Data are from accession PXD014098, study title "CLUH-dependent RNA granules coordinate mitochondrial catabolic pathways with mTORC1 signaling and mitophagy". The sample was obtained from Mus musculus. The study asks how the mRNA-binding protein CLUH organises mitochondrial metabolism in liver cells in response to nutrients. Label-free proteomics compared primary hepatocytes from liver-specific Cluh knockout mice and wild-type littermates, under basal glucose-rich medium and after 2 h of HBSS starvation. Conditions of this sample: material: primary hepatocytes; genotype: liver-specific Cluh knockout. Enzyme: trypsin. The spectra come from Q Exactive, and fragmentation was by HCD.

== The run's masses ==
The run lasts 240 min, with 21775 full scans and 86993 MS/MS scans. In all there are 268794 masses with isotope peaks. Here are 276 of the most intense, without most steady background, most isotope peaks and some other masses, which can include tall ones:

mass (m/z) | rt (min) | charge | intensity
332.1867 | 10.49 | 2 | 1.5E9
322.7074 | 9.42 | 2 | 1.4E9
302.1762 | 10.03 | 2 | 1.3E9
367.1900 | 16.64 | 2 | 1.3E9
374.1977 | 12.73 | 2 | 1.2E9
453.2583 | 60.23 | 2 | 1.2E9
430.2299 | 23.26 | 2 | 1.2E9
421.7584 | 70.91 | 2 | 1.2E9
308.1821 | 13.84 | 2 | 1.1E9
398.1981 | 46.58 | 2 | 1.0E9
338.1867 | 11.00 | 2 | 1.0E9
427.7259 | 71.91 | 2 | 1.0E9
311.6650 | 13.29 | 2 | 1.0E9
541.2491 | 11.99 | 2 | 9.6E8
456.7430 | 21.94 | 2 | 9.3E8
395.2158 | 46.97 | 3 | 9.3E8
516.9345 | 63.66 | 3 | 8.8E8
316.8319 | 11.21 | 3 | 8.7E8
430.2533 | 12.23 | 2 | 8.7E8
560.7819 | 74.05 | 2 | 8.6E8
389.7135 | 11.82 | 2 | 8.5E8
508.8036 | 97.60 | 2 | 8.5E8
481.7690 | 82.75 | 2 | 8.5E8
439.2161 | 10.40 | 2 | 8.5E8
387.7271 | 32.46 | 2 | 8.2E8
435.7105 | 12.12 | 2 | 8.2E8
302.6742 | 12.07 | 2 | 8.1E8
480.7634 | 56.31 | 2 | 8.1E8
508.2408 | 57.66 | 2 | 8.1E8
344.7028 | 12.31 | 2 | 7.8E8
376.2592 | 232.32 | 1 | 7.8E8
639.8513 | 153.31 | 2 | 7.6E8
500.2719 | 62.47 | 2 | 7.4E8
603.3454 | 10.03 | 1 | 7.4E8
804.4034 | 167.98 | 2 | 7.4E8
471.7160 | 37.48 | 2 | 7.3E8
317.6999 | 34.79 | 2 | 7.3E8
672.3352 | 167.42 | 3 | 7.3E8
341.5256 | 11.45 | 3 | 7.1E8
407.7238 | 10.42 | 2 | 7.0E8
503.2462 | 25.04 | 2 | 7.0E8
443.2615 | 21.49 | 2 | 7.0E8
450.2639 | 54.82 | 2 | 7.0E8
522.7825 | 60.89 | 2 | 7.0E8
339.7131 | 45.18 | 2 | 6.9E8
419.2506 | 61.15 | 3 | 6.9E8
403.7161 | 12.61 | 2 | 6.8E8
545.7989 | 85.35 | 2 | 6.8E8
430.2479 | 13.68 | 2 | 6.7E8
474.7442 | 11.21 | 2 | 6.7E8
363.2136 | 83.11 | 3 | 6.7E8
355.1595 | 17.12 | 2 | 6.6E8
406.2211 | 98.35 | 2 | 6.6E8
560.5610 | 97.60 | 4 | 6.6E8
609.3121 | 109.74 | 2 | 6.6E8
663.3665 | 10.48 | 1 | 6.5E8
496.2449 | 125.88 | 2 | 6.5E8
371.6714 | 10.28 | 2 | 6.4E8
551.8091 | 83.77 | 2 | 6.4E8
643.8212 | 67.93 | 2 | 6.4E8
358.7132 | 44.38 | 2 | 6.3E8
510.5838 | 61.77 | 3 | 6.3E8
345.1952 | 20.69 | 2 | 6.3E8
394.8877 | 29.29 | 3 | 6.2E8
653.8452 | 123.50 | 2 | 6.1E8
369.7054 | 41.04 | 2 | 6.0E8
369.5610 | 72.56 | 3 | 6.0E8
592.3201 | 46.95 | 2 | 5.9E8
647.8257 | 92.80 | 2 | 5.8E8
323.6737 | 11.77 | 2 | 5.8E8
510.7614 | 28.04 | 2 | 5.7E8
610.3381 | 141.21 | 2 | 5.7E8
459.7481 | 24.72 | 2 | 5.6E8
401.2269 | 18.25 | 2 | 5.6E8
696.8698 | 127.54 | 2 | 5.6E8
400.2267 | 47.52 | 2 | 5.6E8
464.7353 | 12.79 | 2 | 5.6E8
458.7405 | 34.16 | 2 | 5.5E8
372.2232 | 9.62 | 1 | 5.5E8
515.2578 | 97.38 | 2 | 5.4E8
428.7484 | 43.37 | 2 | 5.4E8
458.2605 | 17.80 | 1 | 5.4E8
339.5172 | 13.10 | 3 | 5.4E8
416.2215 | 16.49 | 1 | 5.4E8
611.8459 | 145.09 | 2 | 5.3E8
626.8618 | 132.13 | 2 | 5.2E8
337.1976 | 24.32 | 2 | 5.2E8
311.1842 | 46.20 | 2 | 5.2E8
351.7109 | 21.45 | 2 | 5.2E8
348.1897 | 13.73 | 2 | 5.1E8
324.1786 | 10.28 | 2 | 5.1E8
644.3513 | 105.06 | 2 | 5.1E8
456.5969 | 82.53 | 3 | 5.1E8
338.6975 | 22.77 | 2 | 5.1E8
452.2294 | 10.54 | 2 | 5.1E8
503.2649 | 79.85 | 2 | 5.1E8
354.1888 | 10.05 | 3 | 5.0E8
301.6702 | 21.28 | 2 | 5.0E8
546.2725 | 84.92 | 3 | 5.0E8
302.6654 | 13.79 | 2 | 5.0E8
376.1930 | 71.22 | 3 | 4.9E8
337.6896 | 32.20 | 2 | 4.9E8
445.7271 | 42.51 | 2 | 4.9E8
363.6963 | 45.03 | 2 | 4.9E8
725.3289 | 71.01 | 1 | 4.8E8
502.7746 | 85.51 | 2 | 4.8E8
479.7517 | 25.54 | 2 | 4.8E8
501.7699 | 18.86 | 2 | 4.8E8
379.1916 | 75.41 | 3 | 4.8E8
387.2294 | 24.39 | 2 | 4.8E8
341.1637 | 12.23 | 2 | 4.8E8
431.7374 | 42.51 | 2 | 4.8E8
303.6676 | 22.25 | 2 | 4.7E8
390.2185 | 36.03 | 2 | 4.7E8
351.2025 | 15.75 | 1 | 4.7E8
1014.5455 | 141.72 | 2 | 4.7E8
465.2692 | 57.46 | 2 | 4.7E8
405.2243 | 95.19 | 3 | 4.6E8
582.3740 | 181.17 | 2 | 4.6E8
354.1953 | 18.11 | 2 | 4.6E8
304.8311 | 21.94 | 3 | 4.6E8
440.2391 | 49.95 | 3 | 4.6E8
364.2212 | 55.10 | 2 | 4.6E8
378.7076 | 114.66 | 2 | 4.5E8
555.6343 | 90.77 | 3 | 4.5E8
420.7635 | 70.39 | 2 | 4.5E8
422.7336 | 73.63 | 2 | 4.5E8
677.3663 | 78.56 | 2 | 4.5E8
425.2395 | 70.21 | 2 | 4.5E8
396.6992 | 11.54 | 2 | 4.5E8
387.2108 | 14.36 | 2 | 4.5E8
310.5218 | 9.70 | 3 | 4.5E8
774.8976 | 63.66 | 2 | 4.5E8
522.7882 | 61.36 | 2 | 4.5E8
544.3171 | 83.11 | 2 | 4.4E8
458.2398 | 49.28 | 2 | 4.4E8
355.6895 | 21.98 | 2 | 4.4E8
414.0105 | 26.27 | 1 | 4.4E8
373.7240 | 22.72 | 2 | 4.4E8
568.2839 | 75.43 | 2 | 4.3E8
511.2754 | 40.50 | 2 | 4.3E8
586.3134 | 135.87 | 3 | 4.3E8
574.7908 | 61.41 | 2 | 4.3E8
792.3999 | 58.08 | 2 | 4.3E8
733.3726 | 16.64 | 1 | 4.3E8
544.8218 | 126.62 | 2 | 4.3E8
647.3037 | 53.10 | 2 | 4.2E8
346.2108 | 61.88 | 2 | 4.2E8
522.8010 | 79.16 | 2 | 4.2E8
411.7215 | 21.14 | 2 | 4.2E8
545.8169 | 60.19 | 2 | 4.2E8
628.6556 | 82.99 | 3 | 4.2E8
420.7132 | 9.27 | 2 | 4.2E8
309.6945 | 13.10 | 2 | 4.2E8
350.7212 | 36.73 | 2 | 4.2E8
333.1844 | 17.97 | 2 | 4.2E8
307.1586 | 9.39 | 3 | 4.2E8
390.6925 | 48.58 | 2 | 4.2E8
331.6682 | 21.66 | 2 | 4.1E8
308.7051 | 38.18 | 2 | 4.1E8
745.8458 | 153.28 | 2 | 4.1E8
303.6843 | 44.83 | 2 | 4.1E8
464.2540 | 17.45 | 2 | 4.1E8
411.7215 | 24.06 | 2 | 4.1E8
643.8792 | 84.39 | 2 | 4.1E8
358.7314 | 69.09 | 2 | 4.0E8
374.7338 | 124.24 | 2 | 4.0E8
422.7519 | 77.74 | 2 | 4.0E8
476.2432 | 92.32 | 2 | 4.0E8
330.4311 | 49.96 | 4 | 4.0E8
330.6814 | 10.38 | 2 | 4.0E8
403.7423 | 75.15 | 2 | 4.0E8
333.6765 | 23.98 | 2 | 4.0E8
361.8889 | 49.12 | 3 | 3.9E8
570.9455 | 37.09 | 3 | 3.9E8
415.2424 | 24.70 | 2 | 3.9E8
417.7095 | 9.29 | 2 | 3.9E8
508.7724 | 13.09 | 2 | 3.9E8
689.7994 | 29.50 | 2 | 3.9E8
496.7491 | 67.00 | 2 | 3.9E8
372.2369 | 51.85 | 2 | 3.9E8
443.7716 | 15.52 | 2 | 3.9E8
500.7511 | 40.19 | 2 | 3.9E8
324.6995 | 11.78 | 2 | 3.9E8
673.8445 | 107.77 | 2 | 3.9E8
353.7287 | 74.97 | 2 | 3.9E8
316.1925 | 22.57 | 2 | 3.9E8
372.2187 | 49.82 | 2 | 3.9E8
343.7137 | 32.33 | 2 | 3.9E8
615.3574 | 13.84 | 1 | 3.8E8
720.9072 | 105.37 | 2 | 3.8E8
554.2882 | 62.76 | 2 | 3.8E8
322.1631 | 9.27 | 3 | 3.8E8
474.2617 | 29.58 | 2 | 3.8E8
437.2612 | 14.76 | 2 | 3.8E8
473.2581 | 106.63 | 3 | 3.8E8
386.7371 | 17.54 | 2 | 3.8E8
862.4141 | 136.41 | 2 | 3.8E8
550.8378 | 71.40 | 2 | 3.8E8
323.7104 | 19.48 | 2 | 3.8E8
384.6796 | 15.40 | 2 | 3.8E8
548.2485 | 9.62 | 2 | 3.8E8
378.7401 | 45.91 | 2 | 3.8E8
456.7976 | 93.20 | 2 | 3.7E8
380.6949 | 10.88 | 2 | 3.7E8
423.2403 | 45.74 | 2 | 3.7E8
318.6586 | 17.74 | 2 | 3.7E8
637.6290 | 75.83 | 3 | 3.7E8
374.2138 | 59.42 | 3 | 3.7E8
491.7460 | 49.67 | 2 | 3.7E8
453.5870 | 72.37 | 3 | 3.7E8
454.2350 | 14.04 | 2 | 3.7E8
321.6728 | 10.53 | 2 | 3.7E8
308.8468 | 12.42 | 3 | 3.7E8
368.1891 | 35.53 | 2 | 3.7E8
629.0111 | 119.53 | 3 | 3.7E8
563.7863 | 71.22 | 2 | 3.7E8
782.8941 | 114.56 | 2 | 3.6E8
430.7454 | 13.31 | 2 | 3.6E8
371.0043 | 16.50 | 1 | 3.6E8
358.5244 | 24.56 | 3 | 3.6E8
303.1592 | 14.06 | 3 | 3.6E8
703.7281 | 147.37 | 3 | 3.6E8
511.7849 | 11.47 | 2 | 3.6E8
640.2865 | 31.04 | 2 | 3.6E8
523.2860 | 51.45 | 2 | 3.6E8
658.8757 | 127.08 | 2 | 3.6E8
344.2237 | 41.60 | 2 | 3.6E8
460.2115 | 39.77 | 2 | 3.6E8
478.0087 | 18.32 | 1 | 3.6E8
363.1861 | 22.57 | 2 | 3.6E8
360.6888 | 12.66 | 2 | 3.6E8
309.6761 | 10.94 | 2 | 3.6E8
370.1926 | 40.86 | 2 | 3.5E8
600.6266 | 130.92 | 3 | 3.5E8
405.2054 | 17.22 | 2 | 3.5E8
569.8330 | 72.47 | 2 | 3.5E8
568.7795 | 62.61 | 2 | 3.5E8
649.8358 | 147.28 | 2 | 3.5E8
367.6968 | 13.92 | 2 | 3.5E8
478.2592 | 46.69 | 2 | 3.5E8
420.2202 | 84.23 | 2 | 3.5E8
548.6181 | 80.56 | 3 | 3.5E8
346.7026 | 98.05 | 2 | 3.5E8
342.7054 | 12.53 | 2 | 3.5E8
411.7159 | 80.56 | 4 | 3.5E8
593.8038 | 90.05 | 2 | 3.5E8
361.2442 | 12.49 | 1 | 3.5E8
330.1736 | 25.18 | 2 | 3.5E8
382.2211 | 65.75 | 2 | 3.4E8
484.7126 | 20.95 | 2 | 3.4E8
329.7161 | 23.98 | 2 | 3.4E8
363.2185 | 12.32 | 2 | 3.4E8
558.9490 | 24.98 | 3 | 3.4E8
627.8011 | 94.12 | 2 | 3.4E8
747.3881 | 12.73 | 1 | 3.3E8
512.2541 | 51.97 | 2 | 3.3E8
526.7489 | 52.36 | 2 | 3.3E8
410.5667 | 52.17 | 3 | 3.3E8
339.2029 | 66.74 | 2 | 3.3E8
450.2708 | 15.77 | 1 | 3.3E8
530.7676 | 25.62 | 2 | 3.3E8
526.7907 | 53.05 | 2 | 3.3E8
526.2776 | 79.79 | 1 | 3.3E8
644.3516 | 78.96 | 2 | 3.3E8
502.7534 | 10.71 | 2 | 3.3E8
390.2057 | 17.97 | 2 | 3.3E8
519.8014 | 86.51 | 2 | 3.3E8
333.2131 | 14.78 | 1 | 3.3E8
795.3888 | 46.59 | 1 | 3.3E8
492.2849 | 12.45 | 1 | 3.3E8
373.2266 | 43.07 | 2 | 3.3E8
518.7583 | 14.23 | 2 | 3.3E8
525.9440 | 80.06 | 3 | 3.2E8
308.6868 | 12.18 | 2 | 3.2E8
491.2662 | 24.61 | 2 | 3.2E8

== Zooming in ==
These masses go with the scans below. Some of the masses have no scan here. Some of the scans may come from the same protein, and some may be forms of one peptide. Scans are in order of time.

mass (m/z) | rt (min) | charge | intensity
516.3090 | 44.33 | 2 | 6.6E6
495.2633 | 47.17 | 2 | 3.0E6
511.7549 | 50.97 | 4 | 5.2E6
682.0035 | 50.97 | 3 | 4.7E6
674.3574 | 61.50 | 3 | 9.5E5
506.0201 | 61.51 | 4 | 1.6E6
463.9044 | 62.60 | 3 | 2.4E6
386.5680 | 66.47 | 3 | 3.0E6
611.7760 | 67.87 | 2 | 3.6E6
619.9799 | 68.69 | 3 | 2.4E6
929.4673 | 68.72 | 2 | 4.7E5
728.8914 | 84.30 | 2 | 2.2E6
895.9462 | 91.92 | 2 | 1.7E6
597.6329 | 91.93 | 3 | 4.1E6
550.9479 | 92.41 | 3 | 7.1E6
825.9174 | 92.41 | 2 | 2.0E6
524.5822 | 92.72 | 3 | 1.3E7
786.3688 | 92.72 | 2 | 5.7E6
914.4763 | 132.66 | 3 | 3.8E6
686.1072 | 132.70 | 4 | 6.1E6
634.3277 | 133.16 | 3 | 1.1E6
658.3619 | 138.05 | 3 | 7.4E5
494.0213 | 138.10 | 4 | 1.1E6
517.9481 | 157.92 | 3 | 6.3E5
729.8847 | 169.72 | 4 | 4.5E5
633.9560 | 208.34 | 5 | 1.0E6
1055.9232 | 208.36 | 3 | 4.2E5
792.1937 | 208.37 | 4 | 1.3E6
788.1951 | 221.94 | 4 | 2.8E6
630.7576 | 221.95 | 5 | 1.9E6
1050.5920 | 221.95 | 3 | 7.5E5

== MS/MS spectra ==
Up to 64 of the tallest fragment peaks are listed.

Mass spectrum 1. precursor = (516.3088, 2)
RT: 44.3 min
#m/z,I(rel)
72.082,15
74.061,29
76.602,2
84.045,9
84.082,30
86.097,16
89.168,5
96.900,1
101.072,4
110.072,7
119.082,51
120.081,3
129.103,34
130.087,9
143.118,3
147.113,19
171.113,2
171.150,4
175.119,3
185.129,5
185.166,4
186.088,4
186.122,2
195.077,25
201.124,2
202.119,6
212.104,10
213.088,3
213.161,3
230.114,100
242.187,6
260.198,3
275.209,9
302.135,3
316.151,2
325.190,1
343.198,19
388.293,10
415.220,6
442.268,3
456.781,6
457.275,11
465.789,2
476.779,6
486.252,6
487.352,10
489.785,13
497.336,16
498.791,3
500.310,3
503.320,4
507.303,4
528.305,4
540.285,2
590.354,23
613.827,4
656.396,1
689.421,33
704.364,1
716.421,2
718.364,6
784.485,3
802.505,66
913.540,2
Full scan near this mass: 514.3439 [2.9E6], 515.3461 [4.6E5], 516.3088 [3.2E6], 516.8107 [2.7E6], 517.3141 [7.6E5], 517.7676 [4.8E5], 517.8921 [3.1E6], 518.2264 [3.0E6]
Matched peaks: 147.113 is y1 +K; 260.198 is y2 +L; 388.293 is y3 +K; 802.505 is y7; 465.789 is y8(2+) +Q; 230.114 is b2 +TQ; 129.103 is y1-H2O; 130.087 is y1-NH3; 242.187 is y2-H2O; 913.540 is y8-NH3; 456.781 is y8-H2O(2+); 457.275 is y8-NH3(2+); 212.104 is b2-H2O; 213.088 is b2-NH3; 74.061 is a1; 202.119 is a2; 507.303 is parent-H2O(2+); 302.135 is int. AET; 415.220 is int. AETI; 84.045 is Imm-E-H2O; 84.082 is Imm-K-NH3; 86.097 is Imm-L/I; 101.072 is Imm-Q
Ranking:
* TQAETIKLK 85%

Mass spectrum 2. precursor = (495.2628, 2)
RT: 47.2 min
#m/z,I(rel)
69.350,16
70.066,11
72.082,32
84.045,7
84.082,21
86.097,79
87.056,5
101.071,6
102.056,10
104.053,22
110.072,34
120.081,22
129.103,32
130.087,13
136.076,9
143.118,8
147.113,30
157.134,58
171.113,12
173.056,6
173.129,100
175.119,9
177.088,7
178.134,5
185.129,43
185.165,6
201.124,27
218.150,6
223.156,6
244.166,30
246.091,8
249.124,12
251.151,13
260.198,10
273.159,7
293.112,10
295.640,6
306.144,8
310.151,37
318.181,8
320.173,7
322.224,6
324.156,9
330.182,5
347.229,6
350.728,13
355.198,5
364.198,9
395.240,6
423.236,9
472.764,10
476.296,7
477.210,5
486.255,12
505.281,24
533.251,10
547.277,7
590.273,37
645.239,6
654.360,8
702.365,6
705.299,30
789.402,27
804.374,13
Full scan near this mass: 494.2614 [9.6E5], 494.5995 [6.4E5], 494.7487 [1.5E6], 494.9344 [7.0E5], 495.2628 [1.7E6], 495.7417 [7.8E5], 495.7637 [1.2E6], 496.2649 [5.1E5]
Matched peaks: 147.113 is y1 +K; 244.166 is y2 +P; 702.365 is y6; 789.402 is y7 +S; 201.124 is b2 +SL; 129.103 is y1-H2O; 130.087 is y1-NH3; 355.198 is y3-H2O; 173.129 is a2; 486.255 is parent-H2O(2+); 70.066 is Imm-P; 72.082 is Imm-V; 84.045 is Imm-E-H2O; 84.082 is Imm-K-NH3; 86.097 is Imm-L/I; 102.056 is Imm-E
Ranking:
* SLSTEVEPK 99%

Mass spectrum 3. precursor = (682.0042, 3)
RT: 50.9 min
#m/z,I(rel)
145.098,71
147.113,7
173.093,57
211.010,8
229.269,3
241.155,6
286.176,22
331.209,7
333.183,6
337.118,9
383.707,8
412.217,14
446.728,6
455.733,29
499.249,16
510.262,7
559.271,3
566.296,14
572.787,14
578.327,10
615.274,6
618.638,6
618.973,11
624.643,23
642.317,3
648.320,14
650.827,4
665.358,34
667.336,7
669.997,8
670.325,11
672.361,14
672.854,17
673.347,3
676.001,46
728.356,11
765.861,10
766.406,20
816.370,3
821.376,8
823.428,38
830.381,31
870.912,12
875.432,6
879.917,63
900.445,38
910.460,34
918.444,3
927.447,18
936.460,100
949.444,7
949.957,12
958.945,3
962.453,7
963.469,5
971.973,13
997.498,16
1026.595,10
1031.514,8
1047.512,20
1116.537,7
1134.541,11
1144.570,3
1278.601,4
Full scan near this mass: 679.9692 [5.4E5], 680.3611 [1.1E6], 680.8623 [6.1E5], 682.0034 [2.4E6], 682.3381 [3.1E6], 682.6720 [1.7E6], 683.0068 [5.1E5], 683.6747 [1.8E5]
Matched peaks: 147.113 is y1 +K; 578.327 is y5; 665.358 is y6 +S; 333.183 is y6(2+); 766.406 is y7 +T; 383.707 is y7(2+); 823.428 is y8 +G; 412.217 is y8(2+); 910.460 is y9 +S; 455.733 is y9(2+); 997.498 is y10 +S; 499.249 is y10(2+); 1144.570 is y11 +F; 572.787 is y11(2+); 765.861 is y14(2+) +RDD; 830.381 is y15(2+) +E; 879.917 is y16(2+) +V; 936.460 is y17(2+) +L; 624.643 is y17(3+); 971.973 is y18(2+) +A; 648.320 is y18(3+); 173.093 is b2 +TA; 286.176 is b3 +L; 900.445 is b8; 1047.512 is b9 +F; 1134.541 is b10 +S; 1278.601 is b12 +SG; 949.444 is b18(2+); 446.728 is y9-H2O(2+); 821.376 is y15-H2O(2+); 870.912 is y16-H2O(2+); 927.447 is y17-H2O(2+); 963.469 is y18-NH3(2+); 1116.537 is b10-H2O; 145.098 is a2; 676.001 is parent-H2O(3+)
Ranking:
* TALVERDDFSSGTSSRSTK 99%

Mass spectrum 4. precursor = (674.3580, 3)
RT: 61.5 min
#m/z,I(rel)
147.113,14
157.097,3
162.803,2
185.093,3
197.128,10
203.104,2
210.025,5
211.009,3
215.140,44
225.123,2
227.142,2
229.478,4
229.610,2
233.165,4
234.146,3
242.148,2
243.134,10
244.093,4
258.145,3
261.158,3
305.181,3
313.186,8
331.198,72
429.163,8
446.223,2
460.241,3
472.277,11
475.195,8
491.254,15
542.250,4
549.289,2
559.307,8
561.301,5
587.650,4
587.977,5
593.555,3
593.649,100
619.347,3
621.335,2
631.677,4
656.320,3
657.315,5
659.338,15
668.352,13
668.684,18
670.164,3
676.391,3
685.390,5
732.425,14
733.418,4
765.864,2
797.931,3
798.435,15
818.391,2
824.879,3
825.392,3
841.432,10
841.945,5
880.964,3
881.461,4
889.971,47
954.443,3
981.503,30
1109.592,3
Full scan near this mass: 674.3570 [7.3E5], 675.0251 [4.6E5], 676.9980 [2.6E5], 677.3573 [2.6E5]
Matched peaks: 147.113 is y1 +K; 305.181 is y3 +GT; 659.338 is y6 +PQE; 981.503 is y9 +PPQ; 491.254 is y9(2+); 1109.592 is y10 +K; 619.347 is y11(2+) +K; 733.418 is y13(2+) +DL; 797.931 is y14(2+) +E; 841.432 is y15(2+) +S; 561.301 is y15(3+); 889.971 is y16(2+) +P; 593.649 is y16(3+); 243.134 is b2 +EL; 880.964 is y16-H2O(2+); 881.461 is y16-NH3(2+); 225.123 is b2-H2O; 215.140 is a2; 668.352 is parent-H2O(3+); 668.684 is parent-NH3(3+); 429.163 is int. PSED; 542.250 is int. PSEDL
Ranking:
* ELPSEDLKKPPQPQEGTK 99%

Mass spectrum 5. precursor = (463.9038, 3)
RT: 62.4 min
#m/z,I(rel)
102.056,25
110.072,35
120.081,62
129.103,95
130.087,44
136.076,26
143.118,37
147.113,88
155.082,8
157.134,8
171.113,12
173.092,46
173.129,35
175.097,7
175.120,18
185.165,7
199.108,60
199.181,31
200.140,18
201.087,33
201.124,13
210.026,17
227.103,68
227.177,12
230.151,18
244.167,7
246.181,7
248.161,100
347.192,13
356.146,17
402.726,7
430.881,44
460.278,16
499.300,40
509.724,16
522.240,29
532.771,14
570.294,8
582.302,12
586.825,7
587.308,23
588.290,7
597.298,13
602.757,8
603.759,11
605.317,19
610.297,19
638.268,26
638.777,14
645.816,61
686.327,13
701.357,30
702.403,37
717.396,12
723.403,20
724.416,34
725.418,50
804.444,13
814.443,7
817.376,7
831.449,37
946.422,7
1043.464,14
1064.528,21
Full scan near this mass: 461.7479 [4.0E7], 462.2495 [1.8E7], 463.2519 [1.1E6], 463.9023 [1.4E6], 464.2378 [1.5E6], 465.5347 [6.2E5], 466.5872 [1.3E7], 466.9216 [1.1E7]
Matched peaks: 147.113 is y1 +K; 248.161 is y2 +T; 605.317 is y5 +IED; 804.444 is y7 +AK; 402.726 is y7(2+); 1064.528 is y9 +ME; 532.771 is y9(2+); 597.298 is y10(2+) +E; 645.816 is y11(2+) +P; 430.881 is y11(3+); 129.103 is y1-H2O; 130.087 is y1-NH3; 230.151 is y2-H2O; 173.092 is y3-H2O(2+); 587.308 is y5-H2O; 588.290 is y5-NH3; 102.056 is Imm-E
Ranking:
* VPEMEAKIEDTK 99%

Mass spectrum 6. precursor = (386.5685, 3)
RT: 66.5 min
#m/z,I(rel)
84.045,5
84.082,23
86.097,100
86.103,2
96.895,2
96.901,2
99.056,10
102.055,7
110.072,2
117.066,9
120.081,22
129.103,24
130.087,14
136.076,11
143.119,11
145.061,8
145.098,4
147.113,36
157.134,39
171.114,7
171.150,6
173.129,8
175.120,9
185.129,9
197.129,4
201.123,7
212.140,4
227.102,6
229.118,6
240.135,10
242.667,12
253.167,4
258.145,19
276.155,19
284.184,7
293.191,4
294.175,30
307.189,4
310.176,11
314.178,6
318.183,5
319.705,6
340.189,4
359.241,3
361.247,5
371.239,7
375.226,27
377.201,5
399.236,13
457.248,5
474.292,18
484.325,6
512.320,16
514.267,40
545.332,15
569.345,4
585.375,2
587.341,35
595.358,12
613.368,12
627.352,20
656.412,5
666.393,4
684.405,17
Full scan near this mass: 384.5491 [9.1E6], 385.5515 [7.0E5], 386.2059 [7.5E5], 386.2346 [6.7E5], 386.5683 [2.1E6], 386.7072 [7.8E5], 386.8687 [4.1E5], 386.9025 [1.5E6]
Matched peaks: no assignments
Ranking: no peptide assigned

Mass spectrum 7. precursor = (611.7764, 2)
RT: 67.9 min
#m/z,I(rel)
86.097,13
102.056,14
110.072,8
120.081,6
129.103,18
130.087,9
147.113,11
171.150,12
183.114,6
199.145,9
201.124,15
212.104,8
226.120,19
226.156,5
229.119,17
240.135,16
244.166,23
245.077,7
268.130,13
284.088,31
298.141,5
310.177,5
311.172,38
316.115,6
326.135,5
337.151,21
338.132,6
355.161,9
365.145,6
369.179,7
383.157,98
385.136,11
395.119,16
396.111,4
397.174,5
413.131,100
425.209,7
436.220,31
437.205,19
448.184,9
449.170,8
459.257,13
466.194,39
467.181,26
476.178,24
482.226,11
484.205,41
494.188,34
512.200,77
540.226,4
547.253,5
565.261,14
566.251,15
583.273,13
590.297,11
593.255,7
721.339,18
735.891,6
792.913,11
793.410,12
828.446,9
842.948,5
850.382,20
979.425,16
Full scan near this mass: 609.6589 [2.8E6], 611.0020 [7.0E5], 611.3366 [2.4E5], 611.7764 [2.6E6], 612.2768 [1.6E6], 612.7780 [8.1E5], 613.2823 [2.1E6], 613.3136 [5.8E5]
Matched peaks: 147.113 is y1 +K; 244.166 is y2 +P; 459.257 is y4 +SQ; 590.297 is y5 +M; 721.339 is y6 +M; 850.382 is y7 +E; 979.425 is y8 +E; 129.103 is y1-H2O; 130.087 is y1-NH3; 226.156 is y2-H2O; 226.120 is b3-H2O; 355.161 is b4-H2O; 484.205 is b5-H2O; 102.056 is Imm-E
Ranking:
* GSVEEMMSQPK 99%

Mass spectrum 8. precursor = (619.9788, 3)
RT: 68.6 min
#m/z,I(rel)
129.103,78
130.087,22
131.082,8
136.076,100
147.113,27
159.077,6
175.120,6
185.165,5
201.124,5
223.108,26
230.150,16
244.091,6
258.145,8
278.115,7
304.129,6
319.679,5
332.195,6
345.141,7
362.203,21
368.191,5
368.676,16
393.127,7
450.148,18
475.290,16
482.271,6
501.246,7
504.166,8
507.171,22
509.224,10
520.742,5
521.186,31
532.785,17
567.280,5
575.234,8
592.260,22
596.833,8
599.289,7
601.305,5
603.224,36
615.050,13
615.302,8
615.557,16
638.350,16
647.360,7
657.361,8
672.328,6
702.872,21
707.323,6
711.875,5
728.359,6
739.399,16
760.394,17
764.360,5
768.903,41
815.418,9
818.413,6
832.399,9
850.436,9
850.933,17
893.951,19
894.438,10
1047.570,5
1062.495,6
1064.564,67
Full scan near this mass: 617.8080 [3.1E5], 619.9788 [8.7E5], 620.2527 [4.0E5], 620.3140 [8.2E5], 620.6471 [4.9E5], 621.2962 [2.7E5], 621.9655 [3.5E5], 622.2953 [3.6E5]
Matched peaks: 147.113 is y1 +K; 362.203 is y3 +SQ; 475.290 is y4 +I; 638.350 is y5 +Y; 319.679 is y5(2+); 739.399 is y6 +T; 1064.564 is y9 +PEV; 532.785 is y9(2+); 596.833 is y10(2+) +K; 647.360 is y11(2+) +T; 711.875 is y12(2+) +E; 768.903 is y13(2+) +N; 850.436 is y14(2+) +Y; 893.951 is y15(2+) +S; 159.077 is b2 +AS; 129.103 is y1-H2O; 130.087 is y1-NH3; 258.145 is y2-NH3; 702.872 is y12-H2O(2+); 760.394 is y13-NH3(2+); 304.129 is b3-H2O; 131.082 is a2; 201.124 is int. VT; 230.150 is int. TK; 244.091 is int. NE; 278.115 is int. YN; 345.141 is int. NET; 136.076 is Imm-Y; 850.933 is y14(2+) iso1
Ranking:
* ASYNETKPEVTYISQK 99%

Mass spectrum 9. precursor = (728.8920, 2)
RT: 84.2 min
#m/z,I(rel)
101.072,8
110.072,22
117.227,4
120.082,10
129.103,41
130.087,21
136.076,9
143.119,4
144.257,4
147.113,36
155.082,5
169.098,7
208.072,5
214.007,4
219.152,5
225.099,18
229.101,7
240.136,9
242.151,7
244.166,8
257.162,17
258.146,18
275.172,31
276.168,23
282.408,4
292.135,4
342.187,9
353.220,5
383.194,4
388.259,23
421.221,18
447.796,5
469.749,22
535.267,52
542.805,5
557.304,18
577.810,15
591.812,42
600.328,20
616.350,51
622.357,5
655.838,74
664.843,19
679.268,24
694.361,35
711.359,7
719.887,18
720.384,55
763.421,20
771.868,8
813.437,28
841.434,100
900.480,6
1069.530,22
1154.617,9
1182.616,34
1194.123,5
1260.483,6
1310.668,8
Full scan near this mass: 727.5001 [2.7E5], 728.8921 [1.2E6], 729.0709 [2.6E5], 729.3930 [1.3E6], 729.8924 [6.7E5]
Matched peaks: 147.113 is y1 +K; 275.172 is y2 +Q; 388.259 is y3 +L; 616.350 is y5 +PM; 763.421 is y6 +F; 900.480 is y7 +H; 557.304 is b5; 694.361 is b6 +H; 841.434 is b7 +F; 421.221 is b7(2+); 469.749 is b8(2+) +P; 1069.530 is b9 +M; 535.267 is b9(2+); 1182.616 is b10 +L; 591.812 is b10(2+); 1310.668 is b11 +Q; 655.838 is b11(2+); 129.103 is y1-H2O; 130.087 is y1-NH3; 257.162 is y2-H2O; 258.146 is y2-NH3; 813.437 is a7; 1154.617 is a10; 719.887 is parent-H2O(2+); 720.384 is parent-NH3(2+); 229.101 is int. PM; 242.151 is int. LQ; 342.187 is int. PML; 101.072 is Imm-Q; 110.072 is Imm-H; 120.082 is Imm-F
Ranking:
* SRALEHFPMLQK 99%

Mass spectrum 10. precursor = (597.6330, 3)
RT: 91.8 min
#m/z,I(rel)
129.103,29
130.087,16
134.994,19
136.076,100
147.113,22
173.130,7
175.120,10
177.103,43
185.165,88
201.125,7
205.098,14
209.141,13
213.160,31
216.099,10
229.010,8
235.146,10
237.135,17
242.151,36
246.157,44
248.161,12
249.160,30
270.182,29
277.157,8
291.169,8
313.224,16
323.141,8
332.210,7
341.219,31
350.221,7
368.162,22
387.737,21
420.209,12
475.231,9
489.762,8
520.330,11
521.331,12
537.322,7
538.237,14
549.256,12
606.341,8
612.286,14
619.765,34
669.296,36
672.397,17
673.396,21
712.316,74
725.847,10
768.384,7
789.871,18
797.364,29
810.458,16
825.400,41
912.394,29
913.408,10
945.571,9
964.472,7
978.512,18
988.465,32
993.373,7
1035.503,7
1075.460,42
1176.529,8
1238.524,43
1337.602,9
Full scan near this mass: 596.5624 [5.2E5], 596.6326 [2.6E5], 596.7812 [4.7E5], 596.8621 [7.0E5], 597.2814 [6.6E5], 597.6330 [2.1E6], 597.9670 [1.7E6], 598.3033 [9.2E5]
Matched peaks: 175.120 is y1 +R; 246.157 is y2 +A; 475.231 is y4 +ND; 612.286 is y5 +H; 797.364 is y7 +GQ; 912.394 is y8 +D; 1075.460 is y9 +Y; 538.237 is y9(2+); 1238.524 is y10 +Y; 619.765 is y10(2+); 1337.602 is y11 +V; 669.296 is y11(2+); 725.847 is y12(2+) +I; 789.871 is y14(2+) +GA; 213.160 is b2 +LV; 270.182 is b3 +G; 341.219 is b4 +A; 185.165 is a2; 313.224 is a4; 242.151 is int. GAI; 136.076 is Imm-Y
Ranking:
* LVGAIVYYDGQHNDAR 99%

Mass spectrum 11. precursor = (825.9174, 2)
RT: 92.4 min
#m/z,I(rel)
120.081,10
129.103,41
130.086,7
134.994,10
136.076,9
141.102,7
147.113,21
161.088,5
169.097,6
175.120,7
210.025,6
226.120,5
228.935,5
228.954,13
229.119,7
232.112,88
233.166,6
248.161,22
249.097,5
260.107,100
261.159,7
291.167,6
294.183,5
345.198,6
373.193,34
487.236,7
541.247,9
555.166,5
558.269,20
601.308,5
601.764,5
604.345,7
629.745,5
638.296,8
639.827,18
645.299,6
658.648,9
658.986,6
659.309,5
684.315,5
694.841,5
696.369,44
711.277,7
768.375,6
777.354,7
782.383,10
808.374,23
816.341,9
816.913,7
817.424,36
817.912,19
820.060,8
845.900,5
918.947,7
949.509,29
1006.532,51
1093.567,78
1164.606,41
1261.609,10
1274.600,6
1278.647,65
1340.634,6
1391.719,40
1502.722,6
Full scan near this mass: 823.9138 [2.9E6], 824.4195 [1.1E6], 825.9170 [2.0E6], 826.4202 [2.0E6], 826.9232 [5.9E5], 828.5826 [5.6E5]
Matched peaks: 147.113 is y1 +K; 604.345 is y5; 949.509 is y8 +PFT; 1006.532 is y9 +G; 1093.567 is y10 +S; 1164.606 is y11 +A; 1278.647 is y12 +N; 639.827 is y12(2+); 1391.719 is y13 +I; 696.369 is y13(2+); 260.107 is b2 +C(cam)V; 373.193 is b3 +I; 487.236 is b4 +N; 558.269 is b5 +A; 645.299 is b6 +S; 129.103 is y1-H2O; 130.086 is y1-NH3; 1261.609 is y12-NH3; 541.247 is b5-NH3; 684.315 is b7-H2O; 232.112 is a2; 345.198 is a3; 816.913 is parent-H2O(2+); 120.081 is Imm-F
Ranking:
* C(cam)VINASGPFTDSVRK 99%

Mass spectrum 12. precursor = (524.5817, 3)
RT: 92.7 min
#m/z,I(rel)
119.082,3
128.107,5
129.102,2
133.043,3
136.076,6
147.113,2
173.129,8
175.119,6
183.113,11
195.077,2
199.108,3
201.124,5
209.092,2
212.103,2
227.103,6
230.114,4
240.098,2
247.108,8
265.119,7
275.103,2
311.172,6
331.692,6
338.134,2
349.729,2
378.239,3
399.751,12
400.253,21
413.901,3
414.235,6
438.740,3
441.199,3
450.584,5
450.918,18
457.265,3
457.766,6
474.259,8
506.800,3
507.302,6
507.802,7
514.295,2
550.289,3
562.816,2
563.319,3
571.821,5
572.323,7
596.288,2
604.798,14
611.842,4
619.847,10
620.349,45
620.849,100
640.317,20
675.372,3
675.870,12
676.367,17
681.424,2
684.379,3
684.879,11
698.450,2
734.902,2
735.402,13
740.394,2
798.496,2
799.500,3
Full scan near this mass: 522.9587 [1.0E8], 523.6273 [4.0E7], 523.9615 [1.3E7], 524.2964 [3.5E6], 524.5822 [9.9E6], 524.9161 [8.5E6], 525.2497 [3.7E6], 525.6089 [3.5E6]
Matched peaks: 175.119 is y1 +R; 331.692 is y5(2+); 438.740 is y7(2+) +VD; 474.259 is y8(2+) +A; 604.798 is y10(2+) +C(cam)T; 640.317 is y11(2+) +A; 596.288 is y10-NH3(2+); 275.103 is b2-H2O; 265.119 is a2; 133.043 is Imm-C(cam); 136.076 is Imm-Y
Ranking:
* EYAC(cam)TAVDMISRR 90%

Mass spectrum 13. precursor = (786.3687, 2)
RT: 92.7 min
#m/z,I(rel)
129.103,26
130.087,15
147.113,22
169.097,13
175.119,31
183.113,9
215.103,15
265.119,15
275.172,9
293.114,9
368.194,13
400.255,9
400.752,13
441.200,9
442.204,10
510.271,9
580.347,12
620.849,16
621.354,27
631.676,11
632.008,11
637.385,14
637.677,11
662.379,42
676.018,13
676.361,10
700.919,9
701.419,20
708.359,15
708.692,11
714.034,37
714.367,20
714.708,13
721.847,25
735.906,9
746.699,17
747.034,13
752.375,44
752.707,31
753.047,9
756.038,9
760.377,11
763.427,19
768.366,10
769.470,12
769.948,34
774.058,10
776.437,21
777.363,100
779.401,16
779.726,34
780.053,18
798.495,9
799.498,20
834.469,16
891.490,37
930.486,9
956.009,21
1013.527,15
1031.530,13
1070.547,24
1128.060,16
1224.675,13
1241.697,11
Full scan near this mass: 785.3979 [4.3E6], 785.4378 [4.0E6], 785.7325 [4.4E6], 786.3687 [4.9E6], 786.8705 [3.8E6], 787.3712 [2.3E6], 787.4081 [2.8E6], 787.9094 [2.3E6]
Matched peaks: 175.119 is y1 +R; 662.379 is y5; 721.847 is y12(2+); 293.114 is b2 +EY; 760.377 is y6-NH3; 930.486 is y8-NH3; 1031.530 is y9-NH3; 265.119 is a2; 777.363 is parent-H2O(2+)
Ranking:
* EYAC(cam)TAVDMISRR 90%

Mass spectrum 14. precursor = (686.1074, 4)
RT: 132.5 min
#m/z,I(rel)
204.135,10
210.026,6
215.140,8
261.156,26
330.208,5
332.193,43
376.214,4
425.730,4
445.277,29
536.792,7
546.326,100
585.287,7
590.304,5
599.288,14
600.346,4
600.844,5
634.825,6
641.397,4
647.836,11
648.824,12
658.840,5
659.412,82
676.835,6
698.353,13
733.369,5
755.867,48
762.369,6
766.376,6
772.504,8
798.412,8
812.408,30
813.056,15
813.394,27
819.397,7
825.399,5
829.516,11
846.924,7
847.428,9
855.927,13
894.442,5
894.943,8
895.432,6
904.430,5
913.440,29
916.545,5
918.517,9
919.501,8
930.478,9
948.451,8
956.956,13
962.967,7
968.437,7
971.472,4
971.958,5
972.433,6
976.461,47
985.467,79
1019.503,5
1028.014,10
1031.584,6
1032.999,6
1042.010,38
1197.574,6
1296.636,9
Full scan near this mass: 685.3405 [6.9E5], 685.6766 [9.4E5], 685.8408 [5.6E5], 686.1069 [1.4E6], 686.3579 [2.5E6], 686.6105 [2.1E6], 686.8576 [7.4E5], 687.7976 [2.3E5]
Matched peaks: 204.135 is y2 +GK; 261.156 is y3 +G; 332.193 is y4 +A; 445.277 is y5 +I; 546.326 is y6 +T; 659.412 is y7 +I; 330.208 is y7(2+); 772.504 is y8 +L; 829.516 is y9 +G; 916.545 is y10 +S; 1031.584 is y11 +D; 1197.574 is b11; 599.288 is b11(2+); 1296.636 is b12 +V; 648.824 is b12(2+); 698.353 is b13(2+) +V; 755.867 is b14(2+) +D; 812.408 is b15(2+) +I; 855.927 is b16(2+) +S; 913.440 is b17(2+) +D; 956.956 is b18(2+) +S; 985.467 is b19(2+) +G; 1042.010 is b20(2+) +L; 766.376 is b22(3+) +IT; 641.397 is y7-H2O; 846.924 is b16-H2O(2+); 904.430 is b17-H2O(2+); 948.451 is b18-NH3(2+); 976.461 is b19-H2O(2+); 1032.999 is b20-H2O(2+); 215.140 is int. IT; 847.428 is b16-H2O(2+) iso1
Ranking:
* SADTQSISRNHVVDISDSGLITIAGGK 99%

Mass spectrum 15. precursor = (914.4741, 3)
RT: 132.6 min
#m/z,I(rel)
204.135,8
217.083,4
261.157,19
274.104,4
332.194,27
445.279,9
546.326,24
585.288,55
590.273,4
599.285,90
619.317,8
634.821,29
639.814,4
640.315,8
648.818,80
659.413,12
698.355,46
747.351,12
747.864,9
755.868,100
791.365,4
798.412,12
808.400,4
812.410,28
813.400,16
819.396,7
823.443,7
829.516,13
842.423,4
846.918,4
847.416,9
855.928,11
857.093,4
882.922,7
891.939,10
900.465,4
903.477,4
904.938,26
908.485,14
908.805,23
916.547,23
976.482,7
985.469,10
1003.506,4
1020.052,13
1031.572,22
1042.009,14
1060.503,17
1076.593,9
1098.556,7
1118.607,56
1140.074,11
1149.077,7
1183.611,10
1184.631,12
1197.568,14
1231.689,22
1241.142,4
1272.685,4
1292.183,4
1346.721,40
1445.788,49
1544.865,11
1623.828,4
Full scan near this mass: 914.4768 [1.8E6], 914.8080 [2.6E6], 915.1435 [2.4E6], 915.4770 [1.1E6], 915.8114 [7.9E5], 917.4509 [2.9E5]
The same neutral mass as scan 14, at another charge and at about the same time. The peaks in common include that scan's y3, y4, y5, y6, y7, y9, y10 and y11.
Matched peaks: 204.135 is y2 +GK; 261.157 is y3 +G; 332.194 is y4 +A; 445.279 is y5 +I; 546.326 is y6 +T; 659.413 is y7 +I; 829.516 is y9 +GL; 916.547 is y10 +S; 1031.572 is y11 +D; 1118.607 is y12 +S; 1231.689 is y13 +I; 1346.721 is y14 +D; 1445.788 is y15 +V; 1544.865 is y16 +V; 1020.052 is y20(2+); 1076.593 is y21(2+) +I; 823.443 is y24(3+) +TQS; 1292.183 is y25(2+) +D; 274.104 is b3 +SAD; 1060.503 is b10; 1197.568 is b11 +H; 599.285 is b11(2+); 648.818 is b12(2+) +V; 698.355 is b13(2+) +V; 755.868 is b14(2+) +D; 1623.828 is b15 +I; 812.410 is b15(2+); 855.928 is b16(2+) +S; 985.469 is b19(2+) +DSG; 1042.009 is b20(2+) +L; 1098.556 is b21(2+) +I; 1149.077 is b22(2+) +T; 1241.142 is b24(2+) +IA; 639.814 is b12-H2O(2+); 747.351 is b14-NH3(2+); 846.918 is b16-H2O(2+); 847.416 is b16-NH3(2+); 1140.074 is b22-H2O(2+); 908.805 is parent-NH3(3+); 217.083 is int. DT
Ranking:
* SADTQSISRNHVVDISDSGLITIAGGK 99%

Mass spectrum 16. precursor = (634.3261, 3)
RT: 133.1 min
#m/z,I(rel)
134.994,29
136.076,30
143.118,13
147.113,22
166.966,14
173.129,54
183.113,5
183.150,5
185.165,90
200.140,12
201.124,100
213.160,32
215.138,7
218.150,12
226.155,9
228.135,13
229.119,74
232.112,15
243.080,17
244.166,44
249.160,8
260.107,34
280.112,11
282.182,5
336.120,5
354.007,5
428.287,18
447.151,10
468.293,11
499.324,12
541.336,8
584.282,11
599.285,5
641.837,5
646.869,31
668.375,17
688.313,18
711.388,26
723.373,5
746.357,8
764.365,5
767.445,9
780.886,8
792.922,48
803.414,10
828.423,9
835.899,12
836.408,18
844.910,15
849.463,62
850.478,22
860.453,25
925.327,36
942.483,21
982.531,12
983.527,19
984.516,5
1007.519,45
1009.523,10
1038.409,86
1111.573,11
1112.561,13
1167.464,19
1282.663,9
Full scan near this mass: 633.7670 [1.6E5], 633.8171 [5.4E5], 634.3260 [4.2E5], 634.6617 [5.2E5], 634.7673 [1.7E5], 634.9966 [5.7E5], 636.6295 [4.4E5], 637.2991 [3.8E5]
Matched peaks: 147.113 is y1 +K; 218.150 is y2 +A; 468.293 is y4 +HL; 668.375 is y6 +AQ(deam); 767.445 is y7 +V; 983.527 is y9 +SE; 1112.561 is y10 +E; 1282.663 is y12 +GL; 641.837 is y12(2+); 723.373 is y13(2+) +Y; 780.886 is y14(2+) +D; 844.910 is y15(2+) +Q; 213.160 is b2 +LV; 200.140 is y2-H2O; 201.124 is y2-NH3; 835.899 is y15-H2O(2+); 836.408 is y15-NH3(2+); 185.165 is a2; 336.120 is int. DYG; 136.076 is Imm-Y
Ranking:
* LVQDYGLESEVAQ(deam)HLAK 95%

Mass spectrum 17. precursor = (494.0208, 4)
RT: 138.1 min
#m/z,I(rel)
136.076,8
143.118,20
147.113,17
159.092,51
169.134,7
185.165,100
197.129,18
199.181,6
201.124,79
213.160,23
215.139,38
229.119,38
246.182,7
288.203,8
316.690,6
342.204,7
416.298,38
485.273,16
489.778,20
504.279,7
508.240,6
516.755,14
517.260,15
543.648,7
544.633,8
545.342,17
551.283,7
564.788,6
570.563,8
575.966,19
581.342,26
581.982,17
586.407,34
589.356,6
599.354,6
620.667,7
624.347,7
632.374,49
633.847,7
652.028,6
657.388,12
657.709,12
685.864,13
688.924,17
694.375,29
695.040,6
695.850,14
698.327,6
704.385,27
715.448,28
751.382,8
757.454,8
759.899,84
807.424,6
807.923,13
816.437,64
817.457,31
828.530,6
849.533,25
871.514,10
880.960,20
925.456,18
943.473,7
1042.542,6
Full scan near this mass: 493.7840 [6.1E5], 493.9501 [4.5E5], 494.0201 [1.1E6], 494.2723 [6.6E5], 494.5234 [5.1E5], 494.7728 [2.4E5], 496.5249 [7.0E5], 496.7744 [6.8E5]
Matched peaks: 147.113 is y1 +K; 416.298 is y3 +LR; 545.342 is y4 +E; 632.374 is y5 +S; 316.690 is y5(2+); 694.375 is y11(2+); 759.899 is y12(2+) +M; 816.437 is y13(2+) +L; 544.633 is y13(3+); 880.960 is y14(2+) +E; 620.667 is y15(3+) +V; 213.160 is b2 +IV; 342.204 is b3 +E; 685.864 is y11-NH3(2+); 751.382 is y12-NH3(2+); 807.923 is y13-NH3(2+); 185.165 is a2; 201.124 is int. VE-CO; 229.119 is int. VE; 159.092 is Imm-W
Ranking:
* IVELMGRELNWSELRK 99%

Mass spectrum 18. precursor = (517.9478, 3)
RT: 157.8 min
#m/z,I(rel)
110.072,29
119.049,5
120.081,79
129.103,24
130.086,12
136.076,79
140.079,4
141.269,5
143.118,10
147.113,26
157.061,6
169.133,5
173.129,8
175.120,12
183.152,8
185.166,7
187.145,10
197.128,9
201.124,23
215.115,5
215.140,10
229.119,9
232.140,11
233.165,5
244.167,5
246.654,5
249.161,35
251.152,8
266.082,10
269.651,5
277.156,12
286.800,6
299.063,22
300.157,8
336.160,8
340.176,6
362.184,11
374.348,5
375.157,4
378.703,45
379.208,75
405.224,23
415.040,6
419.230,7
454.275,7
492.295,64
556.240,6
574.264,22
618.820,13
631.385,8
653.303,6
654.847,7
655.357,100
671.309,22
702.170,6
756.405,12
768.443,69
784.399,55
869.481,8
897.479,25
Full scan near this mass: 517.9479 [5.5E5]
Matched peaks: 175.120 is y1 +R; 232.140 is y2 +G; 379.208 is y3 +F; 492.295 is y4 +L; 246.654 is y4(2+); 655.357 is y5 +Y; 768.443 is y6 +L; 574.264 is b5; 671.309 is b6 +P; 336.160 is b6(2+); 784.399 is b7 +I; 897.479 is b8 +L; 215.115 is y2-NH3; 362.184 is y3-NH3; 157.061 is b2-H2O; 556.240 is b5-H2O; 653.303 is b6-H2O; 756.405 is a7; 869.481 is a8; 249.161 is int. LY-CO; 277.156 is int. LY; 120.081 is Imm-F; 136.076 is Imm-Y
Ranking:
* SSQRDPILYLFGR 99%

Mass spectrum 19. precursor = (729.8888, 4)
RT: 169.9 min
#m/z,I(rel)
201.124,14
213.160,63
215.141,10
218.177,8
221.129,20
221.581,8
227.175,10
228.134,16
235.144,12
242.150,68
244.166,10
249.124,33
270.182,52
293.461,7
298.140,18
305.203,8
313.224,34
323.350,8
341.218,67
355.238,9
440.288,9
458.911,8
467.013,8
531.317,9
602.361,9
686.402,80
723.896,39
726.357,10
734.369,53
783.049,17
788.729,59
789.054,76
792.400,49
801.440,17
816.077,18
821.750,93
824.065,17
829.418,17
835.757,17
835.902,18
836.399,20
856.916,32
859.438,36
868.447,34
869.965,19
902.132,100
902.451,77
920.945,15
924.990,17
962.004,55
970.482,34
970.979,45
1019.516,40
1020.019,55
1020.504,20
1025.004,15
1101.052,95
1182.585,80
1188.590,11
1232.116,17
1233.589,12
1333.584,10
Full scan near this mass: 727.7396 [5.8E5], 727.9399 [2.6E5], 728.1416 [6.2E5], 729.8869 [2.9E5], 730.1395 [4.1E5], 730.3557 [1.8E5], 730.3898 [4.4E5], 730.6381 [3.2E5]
Compared with scan 10, the neutral mass is about 1125.65 Da heavier. Recurring here: that scan's b2, b3 and b4. Shifted by that mass, divided by the ion's charge: scan 10's y9(2+) to 1101.052 (y20(2+) here), y10(2+) to 1182.585 (y21(2+) here), y11(2+) to 1232.116 (y22(2+) here).
Matched peaks: 531.317 is y5; 602.361 is y6 +A; 686.402 is y13(2+); 962.004 is y18(2+); 1019.516 is y19(2+) +D; 1101.052 is y20(2+) +Y; 734.369 is y20(3+); 1182.585 is y21(2+) +Y; 788.729 is y21(3+); 1232.116 is y22(2+) +V; 821.750 is y22(3+); 859.438 is y23(3+) +I; 902.132 is y25(3+) +GA; 213.160 is b2 +LV; 270.182 is b3 +G; 341.218 is b4 +A; 924.990 is y17-NH3(2+); 313.224 is a4; 215.141 is int. LT; 228.134 is int. NL; 242.150 is int. GAI; 1020.019 is y19(2+) iso1
Ranking:
* LVGAIVYYDGQHNDARMNLAIALTAAR 90%

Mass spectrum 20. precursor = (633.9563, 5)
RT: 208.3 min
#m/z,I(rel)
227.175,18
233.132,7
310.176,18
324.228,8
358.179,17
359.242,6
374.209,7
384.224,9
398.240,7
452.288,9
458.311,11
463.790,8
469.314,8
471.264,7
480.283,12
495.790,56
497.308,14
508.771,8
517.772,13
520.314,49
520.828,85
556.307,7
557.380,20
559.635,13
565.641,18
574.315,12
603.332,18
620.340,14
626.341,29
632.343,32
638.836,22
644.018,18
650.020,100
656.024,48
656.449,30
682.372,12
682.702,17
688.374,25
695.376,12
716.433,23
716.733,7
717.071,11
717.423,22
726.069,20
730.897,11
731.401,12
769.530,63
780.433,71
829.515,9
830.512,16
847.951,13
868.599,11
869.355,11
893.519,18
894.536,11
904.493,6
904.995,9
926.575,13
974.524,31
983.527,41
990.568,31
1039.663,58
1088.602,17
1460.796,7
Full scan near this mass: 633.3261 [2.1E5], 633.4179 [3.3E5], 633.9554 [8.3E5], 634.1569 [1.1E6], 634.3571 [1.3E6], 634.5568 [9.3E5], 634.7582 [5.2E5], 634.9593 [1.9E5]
Matched peaks: 310.176 is y2 +YK; 520.314 is y4 +PL; 780.433 is y6 +M(ox)L; 893.519 is y7 +I; 990.568 is y8 +P; 495.790 is y8(2+); 517.772 is b9(2+); 574.315 is b10(2+) +L; 638.836 is b11(2+) +E; 695.376 is b12(2+) +I; 1460.796 is b13 +A; 730.897 is b13(2+); 847.951 is b15(2+) +PH; 565.641 is b15(3+); 904.493 is b16(2+) +L; 603.332 is b16(3+); 632.343 is b17(3+) +S; 983.527 is b18(2+) +A; 656.024 is b18(3+); 688.374 is b19(3+) +P; 1088.602 is b20(2+) +L; 726.069 is b20(3+); 716.433 is y6-CH4SO; 829.515 is y7-CH4SO; 926.575 is y8-CH4SO; 463.790 is y8-CH4SO(2+); 508.771 is b9-H2O(2+); 974.524 is b18-H2O(2+); 324.228 is int. LPI; 358.179 is int. PIM(ox); 374.209 is int. IM(ox)L; 471.264 is int. LPIM(ox); 731.401 is b13(2+) iso1; 904.995 is b16(2+) iso1
Ranking:
* EALHERANLLEIAPHLSAPLPIM(ox)LPLYK 99%
Likely also present: LLGNVLVVVLAR, charge 2, m/z 633.42; its peaks: 227.175 is b2; 359.242 is y3; 398.240 is b4; 458.311 is y4; 497.308 is b5; 557.380 is y5; 656.449 is y6; 769.530 is y7; 868.599 is y8; 1039.663 is y10

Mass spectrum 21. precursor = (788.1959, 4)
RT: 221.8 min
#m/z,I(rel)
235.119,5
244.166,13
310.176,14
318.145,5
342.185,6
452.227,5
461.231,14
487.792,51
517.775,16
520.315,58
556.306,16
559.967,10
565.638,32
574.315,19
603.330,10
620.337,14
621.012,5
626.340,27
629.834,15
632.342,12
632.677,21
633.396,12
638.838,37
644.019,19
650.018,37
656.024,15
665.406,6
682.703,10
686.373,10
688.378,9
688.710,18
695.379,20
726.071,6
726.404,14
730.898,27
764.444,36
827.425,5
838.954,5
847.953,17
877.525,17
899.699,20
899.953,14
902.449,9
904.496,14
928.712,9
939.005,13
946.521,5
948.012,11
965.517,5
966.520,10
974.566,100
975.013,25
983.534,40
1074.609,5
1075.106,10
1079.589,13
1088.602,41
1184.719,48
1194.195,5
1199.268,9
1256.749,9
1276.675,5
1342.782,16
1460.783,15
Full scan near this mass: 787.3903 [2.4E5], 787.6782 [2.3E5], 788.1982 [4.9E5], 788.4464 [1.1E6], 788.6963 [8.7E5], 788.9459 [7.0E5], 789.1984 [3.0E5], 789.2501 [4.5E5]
Compared with scan 20, this peptide measures about 15.99 Da lighter. Recurring here: scan 20's b17(3+), b18(2+), b18(3+), b19(3+), b20(2+), b20(3+), y2 and y4. Moved by the same mass, divided by the ion's charge: scan 20's y6 to 764.444, y7 to 877.525, y8 to 974.566, y8(2+) to 487.792.
Matched peaks: 310.176 is y2 +YK; 520.315 is y4 +PL; 633.396 is y5 +L; 764.444 is y6 +M; 877.525 is y7 +I; 974.566 is y8 +P; 487.792 is y8(2+); 1184.719 is y10 +PL; 1342.782 is y12 +SA; 461.231 is b8(2+); 517.775 is b9(2+) +L; 574.315 is b10(2+) +L; 1276.675 is b11 +E; 638.838 is b11(2+); 695.379 is b12(2+) +I; 1460.783 is b13 +A; 730.898 is b13(2+); 847.953 is b15(2+) +PH; 565.638 is b15(3+); 904.496 is b16(2+) +L; 603.330 is b16(3+); 948.012 is b17(2+) +S; 632.342 is b17(3+); 983.534 is b18(2+) +A; 656.024 is b18(3+); 688.378 is b19(3+) +P; 1088.602 is b20(2+) +L; 726.071 is b20(3+); 452.227 is b8-H2O(2+); 629.834 is b11-H2O(2+); 686.373 is b12-H2O(2+); 838.954 is b15-H2O(2+); 939.005 is b17-H2O(2+); 975.013 is b18-NH3(2+); 1079.589 is b20-H2O(2+); 235.119 is int. PH; 342.185 is int. PIM; 665.406 is int. PLPIML; 632.677 is b17(3+) iso1; 688.710 is b19(3+) iso1; 726.404 is b20(3+) iso1
Ranking:
* EALHERANLLEIAPHLSAPLPIMLPLYK 99%

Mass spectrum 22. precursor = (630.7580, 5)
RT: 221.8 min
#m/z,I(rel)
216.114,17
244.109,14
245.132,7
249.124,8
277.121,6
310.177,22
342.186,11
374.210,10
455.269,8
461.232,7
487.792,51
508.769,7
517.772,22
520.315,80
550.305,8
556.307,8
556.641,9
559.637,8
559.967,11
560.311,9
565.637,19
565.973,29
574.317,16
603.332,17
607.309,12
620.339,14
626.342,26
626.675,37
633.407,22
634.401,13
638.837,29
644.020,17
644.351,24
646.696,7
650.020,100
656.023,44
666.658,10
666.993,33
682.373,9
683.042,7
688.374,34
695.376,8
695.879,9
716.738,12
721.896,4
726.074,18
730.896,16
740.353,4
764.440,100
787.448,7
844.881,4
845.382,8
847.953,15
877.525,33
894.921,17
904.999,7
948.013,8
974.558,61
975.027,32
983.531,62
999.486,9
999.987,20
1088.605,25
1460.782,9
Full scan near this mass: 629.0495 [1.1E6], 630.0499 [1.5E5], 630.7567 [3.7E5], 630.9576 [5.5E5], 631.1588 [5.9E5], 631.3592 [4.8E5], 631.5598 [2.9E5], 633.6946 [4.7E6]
Same neutral mass as scan 21, at another charge and at about the same time. Shared peaks include scan 21's b20(2+), b20(3+), y2, y4, y5, y6, y7 and y8(2+).
Matched peaks: 310.177 is y2 +YK; 520.315 is y4 +PL; 633.407 is y5 +L; 764.440 is y6 +M; 877.525 is y7 +I; 487.792 is y8(2+) +P; 461.232 is b8(2+); 517.772 is b9(2+) +L; 574.317 is b10(2+) +L; 638.837 is b11(2+) +E; 695.376 is b12(2+) +I; 1460.782 is b13 +A; 730.896 is b13(2+); 847.953 is b15(2+) +PH; 565.637 is b15(3+); 603.332 is b16(3+) +L; 948.013 is b17(2+) +S; 983.531 is b18(2+) +A; 656.023 is b18(3+); 688.374 is b19(3+) +P; 1088.605 is b20(2+) +L; 726.074 is b20(3+); 374.210 is y6-NH3(2+); 508.769 is b9-H2O(2+); 721.896 is b13-H2O(2+); 975.027 is b18-NH3(2+); 245.132 is int. IM; 342.186 is int. PIM; 455.269 is int. LPIM; 565.973 is b15(3+) iso1; 695.879 is b12(2+) iso1
Ranking:
* EALHERANLLEIAPHLSAPLPIMLPLYK 99%

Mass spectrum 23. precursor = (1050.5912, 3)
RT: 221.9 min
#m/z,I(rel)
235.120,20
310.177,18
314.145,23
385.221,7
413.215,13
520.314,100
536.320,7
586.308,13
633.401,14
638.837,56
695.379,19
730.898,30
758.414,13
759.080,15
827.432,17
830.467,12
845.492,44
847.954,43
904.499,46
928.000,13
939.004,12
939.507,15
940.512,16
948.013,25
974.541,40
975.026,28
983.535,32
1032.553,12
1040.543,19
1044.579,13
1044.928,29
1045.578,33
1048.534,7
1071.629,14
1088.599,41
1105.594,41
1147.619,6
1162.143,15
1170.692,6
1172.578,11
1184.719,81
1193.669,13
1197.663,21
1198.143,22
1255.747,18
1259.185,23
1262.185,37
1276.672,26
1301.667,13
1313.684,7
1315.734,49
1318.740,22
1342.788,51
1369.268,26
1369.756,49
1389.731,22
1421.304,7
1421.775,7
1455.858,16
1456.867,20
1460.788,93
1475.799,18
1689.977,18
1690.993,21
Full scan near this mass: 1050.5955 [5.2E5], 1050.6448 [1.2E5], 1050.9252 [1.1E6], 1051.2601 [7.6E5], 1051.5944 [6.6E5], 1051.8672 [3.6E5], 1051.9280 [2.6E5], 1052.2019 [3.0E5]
Same neutral mass as scan 22, in a different charge state and at about the same time. Shared peaks include scan 22's b13(2+), b15(2+), b17(2+), b18(2+), b20(2+), y2, y4 and y5.
Matched peaks: 310.177 is y2 +YK; 520.314 is y4 +PL; 633.401 is y5 +L; 1184.719 is y10; 1255.747 is y11 +A; 1342.788 is y12 +S; 1455.858 is y13 +L; 1689.977 is y15 +PH; 845.492 is y15(2+); 1147.619 is b10; 1276.672 is b11 +E; 638.837 is b11(2+); 695.379 is b12(2+) +I; 1460.788 is b13 +A; 730.898 is b13(2+); 847.954 is b15(2+) +PH; 904.499 is b16(2+) +L; 948.013 is b17(2+) +S; 983.535 is b18(2+) +A; 1088.599 is b20(2+) +PL; 1193.669 is b22(2+) +PI; 1259.185 is b23(2+) +M; 1315.734 is b24(2+) +L; 939.004 is b17-H2O(2+); 939.507 is b17-NH3(2+); 975.026 is b18-NH3(2+); 1044.579 is parent-H2O(3+); 1044.928 is parent-NH3(3+); 235.120 is int. PH; 1456.867 is y13 iso1; 1690.993 is y15 iso1
Ranking:
* EALHERANLLEIAPHLSAPLPIMLPLYK 90%

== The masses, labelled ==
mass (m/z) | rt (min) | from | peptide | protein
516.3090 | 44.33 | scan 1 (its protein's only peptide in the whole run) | TQAETIKLK | Gorab (rests on one peptide)
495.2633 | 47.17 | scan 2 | SLSTEVEPK | Tex2
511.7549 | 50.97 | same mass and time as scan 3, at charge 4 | TALVERDDFSSGTSSRSTK | Gpd2
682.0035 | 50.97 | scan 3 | TALVERDDFSSGTSSRSTK | Gpd2
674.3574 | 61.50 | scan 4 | ELPSEDLKKPPQPQEGTK | Tex2
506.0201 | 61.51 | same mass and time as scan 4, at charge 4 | ELPSEDLKKPPQPQEGTK | Tex2
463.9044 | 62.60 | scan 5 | VPEMEAKIEDTK | Tex2
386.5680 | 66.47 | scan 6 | not assigned | -
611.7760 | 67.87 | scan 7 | GSVEEMMSQPK | Tex2
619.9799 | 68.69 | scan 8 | ASYNETKPEVTYISQK | Tex2
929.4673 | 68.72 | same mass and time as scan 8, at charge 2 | ASYNETKPEVTYISQK | Tex2
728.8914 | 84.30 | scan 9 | SRALEHFPMLQK | Gpd2
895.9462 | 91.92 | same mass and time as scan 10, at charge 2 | LVGAIVYYDGQHNDAR | Gpd2
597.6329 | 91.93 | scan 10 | LVGAIVYYDGQHNDAR | Gpd2
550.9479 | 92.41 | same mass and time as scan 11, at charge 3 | C(cam)VINASGPFTDSVRK | Gpd2
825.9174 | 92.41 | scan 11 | C(cam)VINASGPFTDSVRK | Gpd2
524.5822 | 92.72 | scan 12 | EYAC(cam)TAVDMISRR | Gpd2
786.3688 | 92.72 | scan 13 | EYAC(cam)TAVDMISRR | Gpd2
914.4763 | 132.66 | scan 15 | SADTQSISRNHVVDISDSGLITIAGGK | Gpd2
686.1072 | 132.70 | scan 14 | SADTQSISRNHVVDISDSGLITIAGGK | Gpd2
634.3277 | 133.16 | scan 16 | LVQDYGLESEVAQ(deam)HLAK | Gpd2
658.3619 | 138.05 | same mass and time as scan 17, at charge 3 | IVELMGRELNWSELRK | Gpd2
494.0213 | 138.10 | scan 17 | IVELMGRELNWSELRK | Gpd2
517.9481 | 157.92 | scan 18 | SSQRDPILYLFGR | Tex2
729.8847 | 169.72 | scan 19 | LVGAIVYYDGQHNDARMNLAIALTAAR | Gpd2
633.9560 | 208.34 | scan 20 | EALHERANLLEIAPHLSAPLPIM(ox)LPLYK | Gpd2
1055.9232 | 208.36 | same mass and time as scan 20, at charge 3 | EALHERANLLEIAPHLSAPLPIM(ox)LPLYK | Gpd2
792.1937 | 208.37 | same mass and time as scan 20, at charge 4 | EALHERANLLEIAPHLSAPLPIM(ox)LPLYK | Gpd2
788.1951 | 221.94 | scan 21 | EALHERANLLEIAPHLSAPLPIMLPLYK | Gpd2
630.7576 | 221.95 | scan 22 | EALHERANLLEIAPHLSAPLPIMLPLYK | Gpd2
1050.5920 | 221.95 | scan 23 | EALHERANLLEIAPHLSAPLPIMLPLYK | Gpd2

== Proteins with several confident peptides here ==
- Scans 2, 4, 5, 7, 8 and 18: 6 peptides of Testis-expressed protein 2 (Tex2, Q6ZPJ0). These scans cover residues 193-201, 279-290, 590-605, 663-693 and 751-761 of its 1128 residues.
- Scans 3, 9, 10, 11, 12, 13, 14, 15, 16, 17, 19, 20, 21, 22 and 23: 10 peptides of Glycerol-3-phosphate dehydrogenase, mitochondrial (Gpd2, Q64521). These scans cover residues 95-113, 139-166, 198-209, 212-238, 285-299, 410-436, 483-499, 543-555 and 573-588 of its 727 residues.